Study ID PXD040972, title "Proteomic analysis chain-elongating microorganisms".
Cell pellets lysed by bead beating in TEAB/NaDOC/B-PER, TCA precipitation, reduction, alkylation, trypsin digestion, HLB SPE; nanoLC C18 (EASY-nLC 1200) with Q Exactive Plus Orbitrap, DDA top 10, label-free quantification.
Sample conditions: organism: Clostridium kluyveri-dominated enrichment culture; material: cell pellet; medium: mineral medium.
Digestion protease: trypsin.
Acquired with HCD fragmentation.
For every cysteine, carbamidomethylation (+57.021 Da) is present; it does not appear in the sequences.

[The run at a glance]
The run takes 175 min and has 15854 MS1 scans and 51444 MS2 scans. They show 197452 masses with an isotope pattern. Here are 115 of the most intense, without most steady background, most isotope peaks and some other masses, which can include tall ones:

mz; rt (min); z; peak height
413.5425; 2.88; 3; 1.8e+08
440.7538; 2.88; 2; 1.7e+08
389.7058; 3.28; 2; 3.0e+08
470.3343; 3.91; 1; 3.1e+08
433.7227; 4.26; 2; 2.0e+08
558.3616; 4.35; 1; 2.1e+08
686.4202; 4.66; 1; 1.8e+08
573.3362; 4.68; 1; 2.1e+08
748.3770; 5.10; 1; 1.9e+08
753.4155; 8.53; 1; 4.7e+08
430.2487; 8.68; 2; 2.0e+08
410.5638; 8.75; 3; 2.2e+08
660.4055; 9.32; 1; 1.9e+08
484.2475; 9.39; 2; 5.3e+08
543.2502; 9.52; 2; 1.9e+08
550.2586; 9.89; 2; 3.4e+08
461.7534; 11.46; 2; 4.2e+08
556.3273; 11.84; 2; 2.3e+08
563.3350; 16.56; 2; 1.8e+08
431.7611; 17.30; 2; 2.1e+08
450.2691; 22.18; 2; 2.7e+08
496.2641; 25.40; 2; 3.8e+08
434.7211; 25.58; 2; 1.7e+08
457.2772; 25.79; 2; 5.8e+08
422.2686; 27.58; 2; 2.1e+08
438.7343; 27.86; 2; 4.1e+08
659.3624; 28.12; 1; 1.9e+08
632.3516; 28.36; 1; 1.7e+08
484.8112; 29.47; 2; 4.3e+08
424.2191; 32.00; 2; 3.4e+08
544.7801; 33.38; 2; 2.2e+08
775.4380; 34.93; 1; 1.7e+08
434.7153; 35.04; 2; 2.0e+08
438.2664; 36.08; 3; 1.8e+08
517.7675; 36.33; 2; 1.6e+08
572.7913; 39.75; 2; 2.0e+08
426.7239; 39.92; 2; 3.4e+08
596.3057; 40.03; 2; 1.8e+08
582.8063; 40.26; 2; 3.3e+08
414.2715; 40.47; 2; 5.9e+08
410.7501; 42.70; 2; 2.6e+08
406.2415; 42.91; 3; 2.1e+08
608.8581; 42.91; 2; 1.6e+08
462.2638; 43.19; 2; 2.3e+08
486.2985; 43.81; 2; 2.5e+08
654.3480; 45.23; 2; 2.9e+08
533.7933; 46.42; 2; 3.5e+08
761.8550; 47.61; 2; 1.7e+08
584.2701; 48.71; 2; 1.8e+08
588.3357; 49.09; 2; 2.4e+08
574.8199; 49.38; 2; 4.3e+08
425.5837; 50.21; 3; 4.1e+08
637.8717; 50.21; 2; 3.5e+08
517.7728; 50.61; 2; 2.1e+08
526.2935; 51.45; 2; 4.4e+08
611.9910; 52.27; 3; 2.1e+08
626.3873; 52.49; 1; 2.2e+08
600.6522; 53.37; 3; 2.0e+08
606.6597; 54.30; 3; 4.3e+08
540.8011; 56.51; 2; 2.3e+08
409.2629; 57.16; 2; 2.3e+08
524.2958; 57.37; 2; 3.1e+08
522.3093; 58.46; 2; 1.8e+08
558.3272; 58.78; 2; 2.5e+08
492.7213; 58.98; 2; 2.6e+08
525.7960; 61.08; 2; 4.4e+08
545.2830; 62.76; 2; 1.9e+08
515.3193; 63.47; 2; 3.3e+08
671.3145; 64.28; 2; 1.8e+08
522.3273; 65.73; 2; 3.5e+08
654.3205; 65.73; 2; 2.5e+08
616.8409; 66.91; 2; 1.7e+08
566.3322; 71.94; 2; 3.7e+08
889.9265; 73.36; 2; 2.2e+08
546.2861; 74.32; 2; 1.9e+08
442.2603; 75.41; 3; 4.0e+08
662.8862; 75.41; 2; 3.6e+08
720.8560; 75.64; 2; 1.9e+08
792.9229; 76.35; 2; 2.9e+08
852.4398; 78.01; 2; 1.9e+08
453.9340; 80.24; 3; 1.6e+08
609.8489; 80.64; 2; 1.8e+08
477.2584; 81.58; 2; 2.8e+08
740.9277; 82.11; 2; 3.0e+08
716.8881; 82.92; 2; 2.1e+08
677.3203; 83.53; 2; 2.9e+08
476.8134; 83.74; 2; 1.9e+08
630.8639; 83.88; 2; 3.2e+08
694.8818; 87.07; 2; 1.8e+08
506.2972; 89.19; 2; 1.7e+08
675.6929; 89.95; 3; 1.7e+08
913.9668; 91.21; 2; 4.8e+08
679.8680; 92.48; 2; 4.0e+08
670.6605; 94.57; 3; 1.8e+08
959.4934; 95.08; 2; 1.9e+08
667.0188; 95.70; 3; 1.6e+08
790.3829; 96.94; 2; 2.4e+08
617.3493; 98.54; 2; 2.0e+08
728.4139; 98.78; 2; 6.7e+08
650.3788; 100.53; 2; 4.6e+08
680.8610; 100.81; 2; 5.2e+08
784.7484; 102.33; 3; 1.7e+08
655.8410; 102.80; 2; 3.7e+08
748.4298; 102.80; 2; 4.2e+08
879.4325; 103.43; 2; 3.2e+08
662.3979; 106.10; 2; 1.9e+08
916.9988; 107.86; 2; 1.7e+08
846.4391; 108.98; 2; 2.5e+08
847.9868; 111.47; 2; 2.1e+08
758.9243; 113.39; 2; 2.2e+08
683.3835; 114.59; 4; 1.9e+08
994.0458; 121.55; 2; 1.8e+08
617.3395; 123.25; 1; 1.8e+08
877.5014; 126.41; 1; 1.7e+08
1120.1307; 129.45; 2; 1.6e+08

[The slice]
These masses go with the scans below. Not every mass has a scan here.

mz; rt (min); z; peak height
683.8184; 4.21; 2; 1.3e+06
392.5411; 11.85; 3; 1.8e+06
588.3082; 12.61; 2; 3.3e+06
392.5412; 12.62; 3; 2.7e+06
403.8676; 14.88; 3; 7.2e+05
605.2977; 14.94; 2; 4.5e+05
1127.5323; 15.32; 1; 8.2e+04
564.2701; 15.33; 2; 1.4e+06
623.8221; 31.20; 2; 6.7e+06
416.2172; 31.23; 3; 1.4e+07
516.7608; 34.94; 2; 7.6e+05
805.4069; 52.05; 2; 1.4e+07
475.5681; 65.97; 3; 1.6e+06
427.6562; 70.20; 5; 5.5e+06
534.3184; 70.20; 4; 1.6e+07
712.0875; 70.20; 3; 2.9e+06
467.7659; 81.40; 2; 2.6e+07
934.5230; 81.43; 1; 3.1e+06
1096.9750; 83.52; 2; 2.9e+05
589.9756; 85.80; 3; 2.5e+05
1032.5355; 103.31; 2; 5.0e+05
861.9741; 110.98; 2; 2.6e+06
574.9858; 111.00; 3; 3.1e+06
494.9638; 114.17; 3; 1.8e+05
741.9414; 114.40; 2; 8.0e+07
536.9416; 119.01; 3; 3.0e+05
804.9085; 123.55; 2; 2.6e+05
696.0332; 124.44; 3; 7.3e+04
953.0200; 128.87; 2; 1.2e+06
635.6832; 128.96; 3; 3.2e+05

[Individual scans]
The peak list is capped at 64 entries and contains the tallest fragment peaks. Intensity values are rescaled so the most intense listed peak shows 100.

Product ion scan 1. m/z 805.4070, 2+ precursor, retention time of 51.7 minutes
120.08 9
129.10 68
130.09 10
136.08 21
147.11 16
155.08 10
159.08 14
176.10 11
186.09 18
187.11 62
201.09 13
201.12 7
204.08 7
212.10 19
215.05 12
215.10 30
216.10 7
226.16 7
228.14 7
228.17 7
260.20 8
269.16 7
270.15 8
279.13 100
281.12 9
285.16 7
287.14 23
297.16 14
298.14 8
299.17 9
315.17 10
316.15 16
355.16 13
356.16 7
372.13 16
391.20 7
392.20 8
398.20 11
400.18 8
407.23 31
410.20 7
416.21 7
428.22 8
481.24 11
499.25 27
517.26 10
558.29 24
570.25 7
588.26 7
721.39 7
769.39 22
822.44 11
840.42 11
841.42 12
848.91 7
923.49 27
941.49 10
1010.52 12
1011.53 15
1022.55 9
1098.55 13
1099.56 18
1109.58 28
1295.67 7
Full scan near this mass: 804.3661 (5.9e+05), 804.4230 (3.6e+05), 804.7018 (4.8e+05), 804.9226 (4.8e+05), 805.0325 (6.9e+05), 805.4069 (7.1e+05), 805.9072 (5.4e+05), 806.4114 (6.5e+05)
Match: DVTGQSVTTGGTVKPY
Match confidence: very high, 99%
Fragment assignments:
136.08  Y immonium
187.11  a2
215.10  b2
216.10  int. TGG
279.13  y2
287.14  int. TGQ
297.16  int. QSV-18
298.14  b3-18
315.17  int. QSV
316.15  b3
355.16  b4-18
407.23  y3
416.21  int. QSVT
570.25  b6-18
588.26  b6
721.39  y7
822.44  y8
923.49  y9
1022.55  y10
1109.58  y11

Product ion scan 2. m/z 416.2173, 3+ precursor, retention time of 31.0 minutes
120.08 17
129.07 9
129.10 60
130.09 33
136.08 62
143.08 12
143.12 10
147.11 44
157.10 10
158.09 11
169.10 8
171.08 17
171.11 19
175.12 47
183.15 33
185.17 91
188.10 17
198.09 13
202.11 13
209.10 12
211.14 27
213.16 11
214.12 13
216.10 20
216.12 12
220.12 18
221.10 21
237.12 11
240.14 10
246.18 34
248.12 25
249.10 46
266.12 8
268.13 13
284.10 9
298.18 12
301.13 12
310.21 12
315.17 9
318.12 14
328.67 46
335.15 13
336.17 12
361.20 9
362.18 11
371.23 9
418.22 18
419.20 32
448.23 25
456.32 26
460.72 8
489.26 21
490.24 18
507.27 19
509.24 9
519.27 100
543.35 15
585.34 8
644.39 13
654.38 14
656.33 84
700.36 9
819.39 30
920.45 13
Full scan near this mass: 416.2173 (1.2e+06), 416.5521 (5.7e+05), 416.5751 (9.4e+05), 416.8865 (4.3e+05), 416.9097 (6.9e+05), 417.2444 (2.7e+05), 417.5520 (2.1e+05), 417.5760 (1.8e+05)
Match: LVNTYHALCR
Match confidence: very high, 99%
Fragment assignments:
136.08  Y immonium
158.09  y1-17
175.12  y1
185.17  a2
213.16  b2
315.17  int. VNT
318.12  y2-17
328.67  y5^2+
335.15  y2
448.23  y3
460.72  y7^2+
509.24  y8-17^2+
519.27  y4
656.33  y5
819.39  y6
920.45  y7

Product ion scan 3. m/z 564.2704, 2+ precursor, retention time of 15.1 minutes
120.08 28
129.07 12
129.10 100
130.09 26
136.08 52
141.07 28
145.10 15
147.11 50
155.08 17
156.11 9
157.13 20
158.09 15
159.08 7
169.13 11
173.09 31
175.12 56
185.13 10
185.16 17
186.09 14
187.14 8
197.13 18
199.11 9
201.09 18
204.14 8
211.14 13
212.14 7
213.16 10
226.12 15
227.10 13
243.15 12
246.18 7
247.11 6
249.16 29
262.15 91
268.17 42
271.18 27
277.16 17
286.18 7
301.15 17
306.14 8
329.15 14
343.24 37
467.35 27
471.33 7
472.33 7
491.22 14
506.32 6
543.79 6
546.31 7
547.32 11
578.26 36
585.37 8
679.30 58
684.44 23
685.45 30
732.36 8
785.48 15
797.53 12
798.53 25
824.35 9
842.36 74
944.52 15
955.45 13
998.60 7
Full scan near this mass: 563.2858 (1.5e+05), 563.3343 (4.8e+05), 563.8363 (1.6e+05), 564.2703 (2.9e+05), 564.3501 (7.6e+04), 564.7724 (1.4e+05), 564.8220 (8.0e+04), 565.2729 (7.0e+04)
Match: ATIYTSGGDSR
Match confidence: very high, 99%
Fragment assignments:
136.08  Y immonium
145.10  a2
155.08  b2-18
158.09  y1-17
173.09  b2
175.12  y1
262.15  y2
268.17  b3-18
286.18  b3
491.22  y5
578.26  y6
679.30  y7
824.35  y8-18
842.36  y8
955.45  y9

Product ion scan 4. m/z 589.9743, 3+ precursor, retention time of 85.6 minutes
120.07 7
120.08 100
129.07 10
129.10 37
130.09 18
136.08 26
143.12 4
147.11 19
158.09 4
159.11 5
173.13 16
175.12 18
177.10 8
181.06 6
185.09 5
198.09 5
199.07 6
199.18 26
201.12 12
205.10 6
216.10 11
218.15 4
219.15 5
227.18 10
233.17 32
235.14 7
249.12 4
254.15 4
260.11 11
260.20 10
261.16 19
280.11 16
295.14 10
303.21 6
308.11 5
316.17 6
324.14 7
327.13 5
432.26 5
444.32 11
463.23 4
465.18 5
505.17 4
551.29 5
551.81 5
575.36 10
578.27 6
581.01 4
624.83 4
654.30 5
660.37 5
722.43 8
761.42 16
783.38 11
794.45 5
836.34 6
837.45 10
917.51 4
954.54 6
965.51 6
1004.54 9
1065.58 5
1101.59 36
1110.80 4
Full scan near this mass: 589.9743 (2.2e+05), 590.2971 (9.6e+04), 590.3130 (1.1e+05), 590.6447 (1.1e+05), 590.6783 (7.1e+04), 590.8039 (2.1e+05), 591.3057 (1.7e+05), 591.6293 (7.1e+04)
Match: IFVCFPSGVTEVEKR
Match confidence: very high, 99%
Fragment assignments:
120.08  F immonium
158.09  y1-17
175.12  y1
233.17  a2
261.16  b2
303.21  y2
432.26  y3
551.29  y10^2+
624.83  y11^2+
660.37  y5
761.42  y6
917.51  y8
1004.54  y9
1101.59  y10

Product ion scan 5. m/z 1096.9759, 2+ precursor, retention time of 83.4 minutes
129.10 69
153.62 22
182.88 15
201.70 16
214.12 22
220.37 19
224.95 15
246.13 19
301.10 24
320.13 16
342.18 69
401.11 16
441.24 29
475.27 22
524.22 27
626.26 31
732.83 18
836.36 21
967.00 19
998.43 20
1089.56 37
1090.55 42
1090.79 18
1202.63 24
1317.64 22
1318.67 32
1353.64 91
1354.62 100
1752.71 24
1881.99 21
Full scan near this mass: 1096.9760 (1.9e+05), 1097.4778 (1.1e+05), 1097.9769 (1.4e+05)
Match: VNQVCIGSCTNSSYVDMMK
Match confidence: low, 60%
Next best: none of these [low, 40%]
Fragment assignments:
129.10  y1-18
214.12  b2
342.18  b3
441.24  b4
524.22  y4
1752.71  y15

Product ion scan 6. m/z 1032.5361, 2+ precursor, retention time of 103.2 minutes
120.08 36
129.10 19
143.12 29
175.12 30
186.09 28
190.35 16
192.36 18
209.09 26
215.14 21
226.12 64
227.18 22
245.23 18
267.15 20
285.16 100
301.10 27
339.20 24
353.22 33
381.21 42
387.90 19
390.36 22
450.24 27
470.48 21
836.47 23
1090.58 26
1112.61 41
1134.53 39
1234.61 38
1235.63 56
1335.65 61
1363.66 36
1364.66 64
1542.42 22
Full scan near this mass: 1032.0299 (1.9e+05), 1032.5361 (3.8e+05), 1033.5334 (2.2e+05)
Match: QGVISTIEGSGEINQVFQR at M+2
Match confidence: high, 90%
Fragment assignments:
120.08  F immonium
175.12  y1
186.09  b2
267.15  b3-18
285.16  b3
381.21  b4-17
450.24  y3
1090.58  y9
1234.61  y11
1363.66  y12
1364.66  y12 isotope

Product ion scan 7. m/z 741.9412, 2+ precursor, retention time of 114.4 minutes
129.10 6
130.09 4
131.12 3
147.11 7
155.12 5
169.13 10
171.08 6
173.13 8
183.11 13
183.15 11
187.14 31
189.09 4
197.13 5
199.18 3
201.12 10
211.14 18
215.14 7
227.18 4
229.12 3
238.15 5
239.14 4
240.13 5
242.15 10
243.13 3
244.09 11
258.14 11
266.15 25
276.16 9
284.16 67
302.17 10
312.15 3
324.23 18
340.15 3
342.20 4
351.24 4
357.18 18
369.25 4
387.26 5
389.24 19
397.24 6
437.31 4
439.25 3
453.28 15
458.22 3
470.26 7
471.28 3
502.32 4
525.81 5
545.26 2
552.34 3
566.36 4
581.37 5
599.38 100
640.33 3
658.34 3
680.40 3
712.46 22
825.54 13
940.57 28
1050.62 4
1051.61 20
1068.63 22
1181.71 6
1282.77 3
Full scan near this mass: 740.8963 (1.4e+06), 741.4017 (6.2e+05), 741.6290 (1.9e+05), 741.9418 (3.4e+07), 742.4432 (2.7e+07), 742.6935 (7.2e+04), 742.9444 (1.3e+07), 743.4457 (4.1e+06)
Match: ISTIQDILPLLEK
Match confidence: very high, 99%
Fragment assignments:
129.10  y1-18
130.09  y1-17
147.11  y1
171.08  int. ST-18
173.13  a2
183.11  b2-18
183.15  int. LP-28
187.14  int. TI-28
189.09  int. ST
197.13  int. TI-18
199.18  int. IL-28
201.12  b2
211.14  int. LP
215.14  int. TI
227.18  int. IL
229.12  int. DI
242.15  int. IQ
243.13  int. LE
244.09  int. QD
258.14  y2-18
276.16  y2
284.16  b3-18
302.17  b3
324.23  int. ILP
342.20  int. DIL
357.18  int. IQD
389.24  y3
397.24  b4-18
437.31  int. ILPL
439.25  int. DILP
458.22  int. TIQD
470.26  int. IQDI
502.32  y4
525.81  y9-18^2+
581.37  y5-18
599.38  y5
640.33  b6-18
658.34  b6
712.46  y6
825.54  y7
940.57  y8
1050.62  y9-18
1051.61  y9-17
1068.63  y9
1181.71  y10
1282.77  y11

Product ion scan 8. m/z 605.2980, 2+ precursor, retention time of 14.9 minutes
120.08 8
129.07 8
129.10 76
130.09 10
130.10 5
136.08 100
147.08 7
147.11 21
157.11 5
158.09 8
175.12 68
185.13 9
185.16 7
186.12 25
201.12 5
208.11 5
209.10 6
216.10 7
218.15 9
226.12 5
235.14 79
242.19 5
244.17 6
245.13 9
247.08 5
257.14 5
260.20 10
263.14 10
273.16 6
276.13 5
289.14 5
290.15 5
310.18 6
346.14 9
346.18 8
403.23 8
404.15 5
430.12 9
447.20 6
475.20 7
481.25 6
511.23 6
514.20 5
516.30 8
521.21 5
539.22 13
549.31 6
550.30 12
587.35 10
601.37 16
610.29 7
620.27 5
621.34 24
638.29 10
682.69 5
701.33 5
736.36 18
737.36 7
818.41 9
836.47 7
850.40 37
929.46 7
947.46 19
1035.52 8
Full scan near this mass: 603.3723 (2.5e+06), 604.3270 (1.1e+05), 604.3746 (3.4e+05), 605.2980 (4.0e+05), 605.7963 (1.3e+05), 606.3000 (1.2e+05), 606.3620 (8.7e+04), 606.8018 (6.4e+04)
Match: SSGKNDAFIDR
Match confidence: very high, 99%
Fragment assignments:
120.08  F immonium
147.08  a2
157.11  y1-18
158.09  y1-17
175.12  y1
273.16  int. SGK
290.15  y2
403.23  y3
481.25  y8-17^2+
550.30  y4
621.34  y5
736.36  y6
850.40  y7
1035.52  y9

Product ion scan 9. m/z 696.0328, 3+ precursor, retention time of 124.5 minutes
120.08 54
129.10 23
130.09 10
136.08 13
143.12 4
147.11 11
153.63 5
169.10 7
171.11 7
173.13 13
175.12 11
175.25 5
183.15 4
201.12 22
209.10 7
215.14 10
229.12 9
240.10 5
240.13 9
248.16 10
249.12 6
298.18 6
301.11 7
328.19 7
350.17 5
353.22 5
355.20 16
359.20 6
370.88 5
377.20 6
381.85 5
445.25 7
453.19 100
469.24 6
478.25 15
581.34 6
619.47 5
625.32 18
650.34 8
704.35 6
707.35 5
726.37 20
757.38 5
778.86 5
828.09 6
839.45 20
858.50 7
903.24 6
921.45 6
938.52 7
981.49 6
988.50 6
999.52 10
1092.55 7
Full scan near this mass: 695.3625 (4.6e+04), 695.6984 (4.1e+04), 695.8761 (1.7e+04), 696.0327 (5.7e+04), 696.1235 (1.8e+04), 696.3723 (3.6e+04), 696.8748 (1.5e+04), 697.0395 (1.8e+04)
Match: EKDIIGDIDFVLTFTETK at M+2
Match confidence: very high, 99%
Fragment assignments:
120.08  F immonium
129.10  y1-18
130.09  y1-17
147.11  y1
240.13  b2-18
248.16  y2
350.17  int. TFT
359.20  y3-18
377.20  y3
478.25  y4
581.34  b5-18
625.32  y5
726.37  y6
839.45  y7
938.52  y8
981.49  b9-18
999.52  b9

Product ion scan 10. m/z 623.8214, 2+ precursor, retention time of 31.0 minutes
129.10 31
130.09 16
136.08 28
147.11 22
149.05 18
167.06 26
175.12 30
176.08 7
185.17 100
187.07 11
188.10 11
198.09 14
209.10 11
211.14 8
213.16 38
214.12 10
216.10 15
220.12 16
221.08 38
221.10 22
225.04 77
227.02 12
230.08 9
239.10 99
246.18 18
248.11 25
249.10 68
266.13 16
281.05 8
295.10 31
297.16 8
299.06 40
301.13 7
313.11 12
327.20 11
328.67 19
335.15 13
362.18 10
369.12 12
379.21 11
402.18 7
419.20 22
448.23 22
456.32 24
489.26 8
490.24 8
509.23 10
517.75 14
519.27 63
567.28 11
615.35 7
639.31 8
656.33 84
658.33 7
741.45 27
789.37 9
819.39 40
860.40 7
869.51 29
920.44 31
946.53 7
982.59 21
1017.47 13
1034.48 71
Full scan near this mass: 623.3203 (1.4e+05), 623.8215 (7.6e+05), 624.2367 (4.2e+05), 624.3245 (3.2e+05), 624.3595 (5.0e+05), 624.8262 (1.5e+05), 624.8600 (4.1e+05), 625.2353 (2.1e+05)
The same neutral mass as scan 2, at another charge and at about the same time. The peaks in common include that scan's y1, y2, y3, y4, y5, y5^2+, y6 and y7.
Match: LVNTYHALCR
Match confidence: very high, 99%
Fragment assignments:
136.08  Y immonium
175.12  y1
185.17  a2
213.16  b2
327.20  b3
328.67  y5^2+
335.15  y2
402.18  int. TYH
448.23  y3
509.23  y8-17^2+
517.75  y8^2+
519.27  y4
567.28  y9^2+
639.31  y5-17
656.33  y5
819.39  y6
920.44  y7
1017.47  y8-17
1034.48  y8
Another precursor seems to contribute: QHIGAPTSPIVK [z=2] - y1 147.11, y2 246.18, b2 266.13, b3 379.21, y4 456.32, y7 741.45, y9 869.51, y10 982.59

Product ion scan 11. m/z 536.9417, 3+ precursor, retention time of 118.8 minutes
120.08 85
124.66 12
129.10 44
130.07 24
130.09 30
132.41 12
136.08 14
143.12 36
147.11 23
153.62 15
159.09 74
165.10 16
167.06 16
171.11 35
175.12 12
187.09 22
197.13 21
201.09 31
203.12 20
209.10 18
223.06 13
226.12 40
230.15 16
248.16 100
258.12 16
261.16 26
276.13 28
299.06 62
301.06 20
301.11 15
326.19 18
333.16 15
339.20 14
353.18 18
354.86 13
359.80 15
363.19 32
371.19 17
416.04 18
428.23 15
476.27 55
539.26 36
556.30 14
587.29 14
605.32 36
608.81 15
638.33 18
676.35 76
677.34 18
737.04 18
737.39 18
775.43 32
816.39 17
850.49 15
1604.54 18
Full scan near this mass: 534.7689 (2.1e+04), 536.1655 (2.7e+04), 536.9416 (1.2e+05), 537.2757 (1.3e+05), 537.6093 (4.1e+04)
Match: FQGLAWMVAELDTK
Match confidence: very high, 98%
Fragment assignments:
120.08  F immonium
129.10  y1-18
130.09  y1-17
143.12  int. GL-28
147.11  y1
159.09  W immonium
171.11  int. GL
201.09  int. AE
230.15  y2-18
248.16  y2
258.12  b2-18
276.13  b2
333.16  b3
363.19  y3
428.23  b4-18
476.27  y4
605.32  y5
676.35  y6
775.43  y7
816.39  b7-18

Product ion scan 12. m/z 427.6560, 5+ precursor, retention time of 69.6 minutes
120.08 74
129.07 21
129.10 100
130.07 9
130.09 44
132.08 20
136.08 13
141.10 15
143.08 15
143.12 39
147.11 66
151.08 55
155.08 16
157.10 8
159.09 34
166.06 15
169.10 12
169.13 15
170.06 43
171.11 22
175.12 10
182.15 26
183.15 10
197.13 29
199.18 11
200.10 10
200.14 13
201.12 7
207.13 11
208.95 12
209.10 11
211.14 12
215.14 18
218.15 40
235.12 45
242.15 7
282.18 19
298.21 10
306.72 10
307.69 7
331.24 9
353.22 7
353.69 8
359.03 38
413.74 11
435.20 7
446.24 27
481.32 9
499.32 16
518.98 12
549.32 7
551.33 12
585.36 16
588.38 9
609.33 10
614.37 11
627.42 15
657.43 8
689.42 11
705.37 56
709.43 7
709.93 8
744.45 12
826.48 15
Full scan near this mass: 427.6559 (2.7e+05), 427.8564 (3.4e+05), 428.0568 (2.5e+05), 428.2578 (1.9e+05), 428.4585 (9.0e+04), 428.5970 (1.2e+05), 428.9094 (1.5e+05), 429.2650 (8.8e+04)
Match: IGAAAVPHAEILNHIKPALAK
Match confidence: very high, 99%
Fragment assignments:
129.10  y1-18
130.09  y1-17
143.12  a2
147.11  y1
171.11  b2
200.10  int. GAA
200.14  y2-18
201.12  y2-17
218.15  y2
242.15  b3
282.18  int. PAL
331.24  y3
353.22  int. PALA
435.20  int. PHAE
499.32  y5
518.98  y14^3+
551.33  y15^3+
627.42  y6
709.43  y13^2+
709.93  y13^2+ isotope
826.48  y15^2+

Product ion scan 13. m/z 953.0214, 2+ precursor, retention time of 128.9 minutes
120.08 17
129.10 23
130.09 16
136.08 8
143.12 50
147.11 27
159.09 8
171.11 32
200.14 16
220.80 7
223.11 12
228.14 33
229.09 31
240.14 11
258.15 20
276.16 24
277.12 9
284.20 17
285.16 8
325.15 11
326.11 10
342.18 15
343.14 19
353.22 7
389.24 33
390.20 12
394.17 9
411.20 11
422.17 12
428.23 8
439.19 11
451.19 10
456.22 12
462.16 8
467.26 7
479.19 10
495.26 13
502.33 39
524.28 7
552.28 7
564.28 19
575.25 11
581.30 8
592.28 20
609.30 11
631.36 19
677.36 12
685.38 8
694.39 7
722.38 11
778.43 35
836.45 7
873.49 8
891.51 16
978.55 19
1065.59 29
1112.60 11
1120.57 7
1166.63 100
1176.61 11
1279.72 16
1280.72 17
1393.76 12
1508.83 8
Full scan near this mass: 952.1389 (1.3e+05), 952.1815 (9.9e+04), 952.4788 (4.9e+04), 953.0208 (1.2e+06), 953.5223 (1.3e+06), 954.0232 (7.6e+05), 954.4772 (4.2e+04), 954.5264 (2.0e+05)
Match: GILNNNITSSLFELLEK
Match confidence: very high, 99%
Fragment assignments:
120.08  F immonium
129.10  y1-18
130.09  y1-17
143.12  a2
147.11  y1
171.11  b2
200.14  int. LN-28
228.14  int. LN
229.09  int. NN
258.15  y2-18
276.16  y2
277.12  int. FE
284.20  b3
342.18  int. LNN
343.14  int. NNN
389.24  y3
390.20  int. LFE
456.22  int. LNNN
495.26  b5-17
502.33  y4
609.30  b6-17
631.36  y5
722.38  b7-17
978.55  y8
1065.59  y9
1166.63  y10
1279.72  y11
1280.72  y11 isotope
1393.76  y12

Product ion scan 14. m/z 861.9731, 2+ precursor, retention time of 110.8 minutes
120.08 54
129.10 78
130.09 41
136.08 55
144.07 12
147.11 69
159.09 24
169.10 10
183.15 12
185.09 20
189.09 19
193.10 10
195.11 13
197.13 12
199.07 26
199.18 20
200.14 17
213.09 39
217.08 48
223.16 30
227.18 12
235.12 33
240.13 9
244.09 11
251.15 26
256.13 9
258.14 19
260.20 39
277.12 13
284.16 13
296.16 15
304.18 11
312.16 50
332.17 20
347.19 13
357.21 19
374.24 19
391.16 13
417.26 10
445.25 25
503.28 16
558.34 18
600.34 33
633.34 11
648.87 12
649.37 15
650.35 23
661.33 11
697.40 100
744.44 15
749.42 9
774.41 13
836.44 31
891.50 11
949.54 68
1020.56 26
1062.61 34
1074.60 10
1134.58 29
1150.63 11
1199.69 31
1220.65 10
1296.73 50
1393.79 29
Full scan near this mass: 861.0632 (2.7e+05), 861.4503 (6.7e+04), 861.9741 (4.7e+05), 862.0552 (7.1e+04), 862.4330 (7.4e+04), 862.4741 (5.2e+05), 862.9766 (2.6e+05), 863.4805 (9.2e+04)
Match: DTLPPHILSVFENLK
Match confidence: very high, 99%
Fragment assignments:
120.08  F immonium
129.10  y1-18
130.09  y1-17
147.11  y1
189.09  a2
195.11  int. PP
199.07  b2-18
199.18  int. IL-28
217.08  b2
223.16  int. HI-28
227.18  int. IL
235.12  int. PH
244.09  int. EN
251.15  int. HI
260.20  y2
277.12  int. FE
312.16  b3-18
332.17  int. PPH
357.21  y3-17
374.24  y3
391.16  int. FEN
445.25  int. LPPH
503.28  y4
558.34  int. PPHIL
600.34  y10^2+
633.34  a6
648.87  y11^2+
649.37  y11^2+ isotope
650.35  y5
661.33  b6
697.40  y12^2+
749.42  y6
774.41  b7
836.44  y7
949.54  y8
1062.61  y9
1199.69  y10
1220.65  b11
1296.73  y11
1393.79  y12

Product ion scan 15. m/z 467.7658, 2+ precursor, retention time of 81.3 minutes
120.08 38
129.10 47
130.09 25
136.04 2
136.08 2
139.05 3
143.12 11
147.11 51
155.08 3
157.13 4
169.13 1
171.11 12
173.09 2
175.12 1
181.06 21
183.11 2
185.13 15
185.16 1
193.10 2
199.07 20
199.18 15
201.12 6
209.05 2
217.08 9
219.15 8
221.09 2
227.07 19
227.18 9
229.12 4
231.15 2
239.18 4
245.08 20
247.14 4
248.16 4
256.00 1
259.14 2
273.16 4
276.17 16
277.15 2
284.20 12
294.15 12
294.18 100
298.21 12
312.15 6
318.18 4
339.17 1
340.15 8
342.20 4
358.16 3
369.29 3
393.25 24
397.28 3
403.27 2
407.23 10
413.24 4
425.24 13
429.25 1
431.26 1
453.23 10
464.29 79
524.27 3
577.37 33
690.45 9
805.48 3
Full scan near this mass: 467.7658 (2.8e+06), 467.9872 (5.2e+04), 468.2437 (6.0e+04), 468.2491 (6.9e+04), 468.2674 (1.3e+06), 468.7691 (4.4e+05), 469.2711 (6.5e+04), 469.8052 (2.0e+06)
Match: EDLIAVFK
Match confidence: very high, 99%
Fragment assignments:
120.08  F immonium
129.10  y1-18
130.09  y1-17
143.12  int. AV-28
147.11  y1
157.13  int. IA-28
171.11  int. AV
185.13  int. IA
199.18  int. LI-28
201.12  int. DL-28
217.08  a2
219.15  int. VF-28
227.07  b2-18
227.18  int. LI
229.12  int. DL
245.08  b2
247.14  int. VF
276.17  y2-18
277.15  y2-17
284.20  int. IAV
294.18  y2
298.21  int. LIA
318.18  int. AVF
340.15  b3-18
342.20  int. DLI
358.16  b3
393.25  y3
397.28  int. LIAV
413.24  int. DLIA
453.23  b4-18
464.29  y4
524.27  b5-18
577.37  y5
690.45  y6
805.48  y7

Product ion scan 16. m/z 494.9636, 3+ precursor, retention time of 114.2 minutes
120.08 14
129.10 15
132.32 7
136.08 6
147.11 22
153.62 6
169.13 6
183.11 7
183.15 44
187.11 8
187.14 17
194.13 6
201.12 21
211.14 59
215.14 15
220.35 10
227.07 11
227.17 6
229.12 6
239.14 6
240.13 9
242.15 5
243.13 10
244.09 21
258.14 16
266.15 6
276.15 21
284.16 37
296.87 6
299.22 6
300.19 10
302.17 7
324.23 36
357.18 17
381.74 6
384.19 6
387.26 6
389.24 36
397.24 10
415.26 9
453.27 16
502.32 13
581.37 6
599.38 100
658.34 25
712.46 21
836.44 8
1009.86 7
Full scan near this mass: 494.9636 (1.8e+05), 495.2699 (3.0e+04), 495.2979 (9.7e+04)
Same neutral mass as scan 7, at another charge and at about the same time. Recurring here: that scan's b3, b6, y1, y2, y3, y4, y5 and y6.
Match: ISTIQDILPLLEK
Match confidence: very high, 99%
Fragment assignments:
129.10  y1-18
147.11  y1
183.11  b2-18
183.15  int. LP-28
187.14  int. TI-28
201.12  b2
211.14  int. LP
215.14  int. TI
227.17  int. IL
229.12  int. DI
242.15  int. IQ
243.13  int. LE
244.09  int. QD
258.14  y2-18
276.15  y2
284.16  b3-18
300.19  y5^2+
302.17  b3
324.23  int. ILP
357.18  int. IQD
387.26  a4
389.24  y3
397.24  b4-18
415.26  b4
453.27  int. PLLE
502.32  y4
581.37  y5-18
599.38  y5
658.34  b6
712.46  y6

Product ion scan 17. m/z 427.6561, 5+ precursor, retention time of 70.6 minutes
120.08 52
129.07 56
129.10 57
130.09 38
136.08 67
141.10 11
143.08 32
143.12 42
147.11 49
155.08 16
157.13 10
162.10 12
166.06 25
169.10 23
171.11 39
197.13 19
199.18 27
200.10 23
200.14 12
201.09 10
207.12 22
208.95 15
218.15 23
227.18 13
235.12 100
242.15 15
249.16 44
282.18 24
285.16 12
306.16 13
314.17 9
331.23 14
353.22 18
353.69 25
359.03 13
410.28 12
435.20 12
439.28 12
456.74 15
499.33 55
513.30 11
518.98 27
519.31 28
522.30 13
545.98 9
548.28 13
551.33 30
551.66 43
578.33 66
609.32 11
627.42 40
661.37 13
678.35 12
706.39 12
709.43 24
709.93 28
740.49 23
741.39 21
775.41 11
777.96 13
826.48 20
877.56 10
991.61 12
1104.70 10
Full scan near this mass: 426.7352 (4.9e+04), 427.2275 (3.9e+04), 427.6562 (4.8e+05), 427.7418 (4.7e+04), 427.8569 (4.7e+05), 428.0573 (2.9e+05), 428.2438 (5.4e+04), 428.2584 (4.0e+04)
The same precursor as scan 12. Recurring here: that scan's y2, y3, y5, y6, y13^2+, y14^3+, y15^2+ and y15^3+.
Match: IGAAAVPHAEILNHIKPALAK
Match confidence: very high, 99%
Fragment assignments:
129.10  y1-18
130.09  y1-17
143.12  a2
147.11  y1
171.11  b2
200.10  int. GAA
200.14  y2-18
218.15  y2
242.15  b3
282.18  int. PAL
306.16  int. PHA
314.17  int. AEI
331.23  y3
353.22  int. PALA
410.28  int. IKPA
435.20  int. PHAE
439.28  y8^2+
499.33  y5
518.98  y14^3+
519.31  y14^3+ isotope
545.98  b16^3+
548.28  int. PHAEI
551.33  y15^3+
551.66  y15^3+ isotope
578.33  b17^3+
627.42  y6
709.43  y13^2+
709.93  y13^2+ isotope
740.49  y7
777.96  y14^2+
826.48  y15^2+
877.56  y8
991.61  y9
1104.70  y10

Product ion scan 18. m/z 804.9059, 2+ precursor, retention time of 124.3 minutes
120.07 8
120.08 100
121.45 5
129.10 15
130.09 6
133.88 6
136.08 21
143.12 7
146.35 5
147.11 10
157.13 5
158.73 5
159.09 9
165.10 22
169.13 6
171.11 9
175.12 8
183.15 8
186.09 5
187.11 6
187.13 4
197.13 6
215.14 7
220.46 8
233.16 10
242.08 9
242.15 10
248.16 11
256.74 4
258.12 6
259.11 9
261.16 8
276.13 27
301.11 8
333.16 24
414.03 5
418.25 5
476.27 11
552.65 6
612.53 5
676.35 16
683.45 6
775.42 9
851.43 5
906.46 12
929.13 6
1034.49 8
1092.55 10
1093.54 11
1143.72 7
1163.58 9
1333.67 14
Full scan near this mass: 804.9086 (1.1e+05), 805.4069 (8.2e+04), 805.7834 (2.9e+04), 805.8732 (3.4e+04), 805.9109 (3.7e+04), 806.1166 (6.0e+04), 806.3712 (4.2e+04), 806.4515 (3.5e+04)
Same neutral mass as scan 11, at another charge, but 5 min later. Recurring here: scan 11's b2, b3, y1, y2, y4, y6 and y7.
Match: FQGLAWMVAELDTK
Match confidence: very high, 99%
Fragment assignments:
120.08  F immonium
129.10  y1-18
130.09  y1-17
143.12  int. GL-28
147.11  y1
159.09  W immonium
171.11  int. GL
186.09  int. QG
242.15  int. GLA
248.16  y2
258.12  b2-18
259.11  b2-17
276.13  b2
333.16  b3
476.27  y4
676.35  y6
775.42  y7
906.46  y8
1092.55  y9
1093.54  y9 isotope
1163.58  y10
1333.67  y12

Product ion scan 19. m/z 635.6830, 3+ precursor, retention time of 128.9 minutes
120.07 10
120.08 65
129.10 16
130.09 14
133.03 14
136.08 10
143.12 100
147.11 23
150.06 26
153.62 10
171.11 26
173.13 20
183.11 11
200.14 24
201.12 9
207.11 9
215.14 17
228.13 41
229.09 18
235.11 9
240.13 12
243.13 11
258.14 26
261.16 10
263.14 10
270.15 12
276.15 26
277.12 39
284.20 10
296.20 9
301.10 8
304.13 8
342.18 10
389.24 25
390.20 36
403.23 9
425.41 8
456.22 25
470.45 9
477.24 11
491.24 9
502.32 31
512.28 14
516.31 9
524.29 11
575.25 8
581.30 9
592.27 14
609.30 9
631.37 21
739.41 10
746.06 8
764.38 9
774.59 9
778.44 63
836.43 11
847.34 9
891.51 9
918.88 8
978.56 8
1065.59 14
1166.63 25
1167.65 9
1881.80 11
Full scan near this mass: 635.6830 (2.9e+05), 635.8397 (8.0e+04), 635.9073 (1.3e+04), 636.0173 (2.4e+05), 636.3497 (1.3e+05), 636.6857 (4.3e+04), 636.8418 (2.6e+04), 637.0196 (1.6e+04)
Same neutral mass as scan 13, at another charge and at about the same time. Shared peaks include that scan's y1, y2, y3, y4, y5, y8, y9 and y10.
Match: GILNNNITSSLFELLEK
Match confidence: very high, 99%
Fragment assignments:
120.08  F immonium
129.10  y1-18
130.09  y1-17
143.12  a2
147.11  y1
171.11  b2
173.13  int. SL-28
183.11  int. SL-18
200.14  int. LN-28
201.12  int. SL
215.14  int. IT
228.13  int. LN
229.09  int. NN
243.13  int. EL
258.14  y2-18
261.16  int. LF
276.15  y2
277.12  int. FE
284.20  b3
342.18  int. LNN
389.24  y3
390.20  int. LFE
456.22  int. LNNN
477.24  int. SLFE
502.32  y4
512.28  b5
524.29  y9-18^2+
609.30  b6-17
631.37  y5
739.41  b7
778.44  y6
891.51  y7
978.56  y8
1065.59  y9
1166.63  y10

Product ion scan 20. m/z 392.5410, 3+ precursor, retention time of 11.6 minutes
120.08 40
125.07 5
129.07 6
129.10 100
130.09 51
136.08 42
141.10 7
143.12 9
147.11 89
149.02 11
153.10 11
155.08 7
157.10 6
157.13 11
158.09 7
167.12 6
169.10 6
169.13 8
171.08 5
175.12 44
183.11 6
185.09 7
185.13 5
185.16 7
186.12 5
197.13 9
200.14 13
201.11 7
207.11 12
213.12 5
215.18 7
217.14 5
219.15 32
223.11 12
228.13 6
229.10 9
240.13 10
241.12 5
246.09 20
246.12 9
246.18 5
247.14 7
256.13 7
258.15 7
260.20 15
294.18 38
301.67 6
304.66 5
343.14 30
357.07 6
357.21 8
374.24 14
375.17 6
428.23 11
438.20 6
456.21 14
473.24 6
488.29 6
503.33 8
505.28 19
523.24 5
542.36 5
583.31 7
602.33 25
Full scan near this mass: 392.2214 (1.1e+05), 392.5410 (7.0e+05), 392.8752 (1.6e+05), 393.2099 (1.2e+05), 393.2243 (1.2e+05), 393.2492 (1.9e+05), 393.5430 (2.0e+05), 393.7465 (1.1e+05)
Match: KETNTPMNIK
Match confidence: very high, 99%
Fragment assignments:
129.10  y1-18
130.09  y1-17
147.11  y1
240.13  b2-18
241.12  b2-17
258.15  b2
260.20  y2
301.67  y5^2+
343.14  int. PMN
357.21  y3-17
374.24  y3
456.21  b4-17
473.24  b4
505.28  y4
602.33  y5

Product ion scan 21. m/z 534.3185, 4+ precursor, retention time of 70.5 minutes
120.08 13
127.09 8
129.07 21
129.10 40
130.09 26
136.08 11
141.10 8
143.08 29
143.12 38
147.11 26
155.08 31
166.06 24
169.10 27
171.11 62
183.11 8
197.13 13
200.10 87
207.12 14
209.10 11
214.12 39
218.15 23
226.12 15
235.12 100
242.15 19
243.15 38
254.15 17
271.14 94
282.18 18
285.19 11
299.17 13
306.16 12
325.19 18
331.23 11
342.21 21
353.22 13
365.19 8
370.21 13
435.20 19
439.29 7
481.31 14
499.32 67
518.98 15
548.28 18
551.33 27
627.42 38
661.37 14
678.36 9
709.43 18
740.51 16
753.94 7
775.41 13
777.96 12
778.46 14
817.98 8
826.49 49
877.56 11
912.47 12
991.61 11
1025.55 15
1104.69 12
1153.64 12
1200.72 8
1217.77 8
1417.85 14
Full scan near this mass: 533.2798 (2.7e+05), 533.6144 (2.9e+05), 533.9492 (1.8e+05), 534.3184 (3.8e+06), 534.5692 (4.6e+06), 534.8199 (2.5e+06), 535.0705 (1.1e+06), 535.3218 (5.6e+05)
The same neutral mass as scan 17, in a different charge state and at about the same time. Recurring here: that scan's y8^2+, y9, y10, y13^2+, y14^2+, y14^3+, y15^2+ and y15^3+.
Match: IGAAAVPHAEILNHIKPALAK
Match confidence: very high, 99%
Fragment assignments:
129.10  y1-18
130.09  y1-17
143.12  a2
147.11  y1
171.11  b2
200.10  int. GAA
214.12  int. AAA
218.15  y2
242.15  b3
271.14  int. GAAA
282.18  int. PAL
306.16  int. PHA
331.23  y3
353.22  int. PALA
365.19  int. LNH
435.20  int. PHAE
439.29  y8^2+
499.32  y5
518.98  y14^3+
548.28  int. PHAEI
551.33  y15^3+
627.42  y6
661.37  int. PHAEIL
709.43  y13^2+
740.51  y7
777.96  y14^2+
778.46  y14^2+ isotope
817.98  y15-17^2+
826.49  y15^2+
877.56  y8
991.61  y9
1104.69  y10
1217.77  y11
1417.85  y13

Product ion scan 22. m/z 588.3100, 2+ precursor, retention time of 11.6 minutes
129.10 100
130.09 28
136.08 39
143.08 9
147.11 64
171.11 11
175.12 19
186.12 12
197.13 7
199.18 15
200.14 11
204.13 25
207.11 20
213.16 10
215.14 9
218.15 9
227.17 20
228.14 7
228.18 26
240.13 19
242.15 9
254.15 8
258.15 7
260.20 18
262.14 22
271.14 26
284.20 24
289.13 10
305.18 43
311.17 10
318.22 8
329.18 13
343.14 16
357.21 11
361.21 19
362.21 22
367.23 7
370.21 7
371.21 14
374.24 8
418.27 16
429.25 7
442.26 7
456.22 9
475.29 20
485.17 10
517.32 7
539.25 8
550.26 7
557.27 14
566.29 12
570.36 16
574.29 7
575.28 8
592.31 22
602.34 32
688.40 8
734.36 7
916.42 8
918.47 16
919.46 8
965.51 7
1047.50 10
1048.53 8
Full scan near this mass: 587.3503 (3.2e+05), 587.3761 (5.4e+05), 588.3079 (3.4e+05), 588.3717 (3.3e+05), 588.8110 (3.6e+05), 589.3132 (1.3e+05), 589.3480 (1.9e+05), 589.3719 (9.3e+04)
The same neutral mass as scan 20, at another charge and at about the same time. Shared peaks include that scan's b2, y1, y2, y3 and y5.
Match: KETNTPMNIK
Match confidence: very high, 99%
Fragment assignments:
129.10  y1-18
130.09  y1-17
147.11  y1
240.13  b2-18
258.15  b2
260.20  y2
343.14  int. PMN
357.21  y3-17
374.24  y3
557.27  b5-17
574.29  b5
602.34  y5
916.42  b8
918.47  y8
1047.50  y9

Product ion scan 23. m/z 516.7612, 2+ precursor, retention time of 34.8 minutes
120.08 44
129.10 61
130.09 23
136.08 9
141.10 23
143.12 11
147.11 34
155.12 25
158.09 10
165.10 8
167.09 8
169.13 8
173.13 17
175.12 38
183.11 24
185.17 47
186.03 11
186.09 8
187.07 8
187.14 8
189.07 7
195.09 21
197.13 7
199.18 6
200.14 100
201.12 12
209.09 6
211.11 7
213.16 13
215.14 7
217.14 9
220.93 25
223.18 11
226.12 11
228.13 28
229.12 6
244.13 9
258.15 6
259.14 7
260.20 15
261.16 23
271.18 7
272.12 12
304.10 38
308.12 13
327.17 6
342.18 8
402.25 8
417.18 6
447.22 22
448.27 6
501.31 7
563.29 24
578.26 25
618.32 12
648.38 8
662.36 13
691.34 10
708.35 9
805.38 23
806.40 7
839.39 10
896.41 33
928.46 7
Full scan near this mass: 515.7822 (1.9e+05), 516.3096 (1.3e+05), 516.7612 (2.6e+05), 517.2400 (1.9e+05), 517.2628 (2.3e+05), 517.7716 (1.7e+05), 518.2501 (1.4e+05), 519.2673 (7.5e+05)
Match: NINIMGENK
Match confidence: very high, 99%
Fragment assignments:
129.10  y1-18
130.09  y1-17
147.11  y1
200.14  a2
211.11  b2-17
228.13  b2
244.13  y2-17
261.16  y2
342.18  b3
447.22  y4
578.26  y5
691.34  y6
805.38  y7

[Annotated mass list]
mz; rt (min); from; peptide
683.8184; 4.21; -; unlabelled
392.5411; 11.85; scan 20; KETNTPMNIK
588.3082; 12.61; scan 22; KETNTPMNIK
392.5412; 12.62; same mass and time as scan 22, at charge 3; KETNTPMNIK
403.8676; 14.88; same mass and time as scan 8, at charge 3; SSGKNDAFIDR
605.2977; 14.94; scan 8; SSGKNDAFIDR
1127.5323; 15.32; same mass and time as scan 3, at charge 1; ATIYTSGGDSR
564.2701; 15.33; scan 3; ATIYTSGGDSR
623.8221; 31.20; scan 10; LVNTYHALCR
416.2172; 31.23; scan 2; LVNTYHALCR
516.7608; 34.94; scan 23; NINIMGENK
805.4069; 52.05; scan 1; DVTGQSVTTGGTVKPY
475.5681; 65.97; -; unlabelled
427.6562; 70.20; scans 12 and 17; IGAAAVPHAEILNHIKPALAK
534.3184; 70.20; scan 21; IGAAAVPHAEILNHIKPALAK
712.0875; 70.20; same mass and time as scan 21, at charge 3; IGAAAVPHAEILNHIKPALAK
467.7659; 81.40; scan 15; EDLIAVFK
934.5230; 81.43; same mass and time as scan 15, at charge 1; EDLIAVFK
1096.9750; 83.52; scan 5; VNQVCIGSCTNSSYVDMMK (uncertain)
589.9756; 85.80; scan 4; IFVCFPSGVTEVEKR
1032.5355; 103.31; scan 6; QGVISTIEGSGEINQVFQR at M+2
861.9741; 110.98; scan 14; DTLPPHILSVFENLK
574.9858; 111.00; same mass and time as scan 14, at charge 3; DTLPPHILSVFENLK
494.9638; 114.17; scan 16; ISTIQDILPLLEK
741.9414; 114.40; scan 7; ISTIQDILPLLEK
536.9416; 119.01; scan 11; FQGLAWMVAELDTK
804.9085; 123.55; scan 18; FQGLAWMVAELDTK
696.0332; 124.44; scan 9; EKDIIGDIDFVLTFTETK at M+2
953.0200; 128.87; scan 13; GILNNNITSSLFELLEK
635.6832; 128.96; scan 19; GILNNNITSSLFELLEK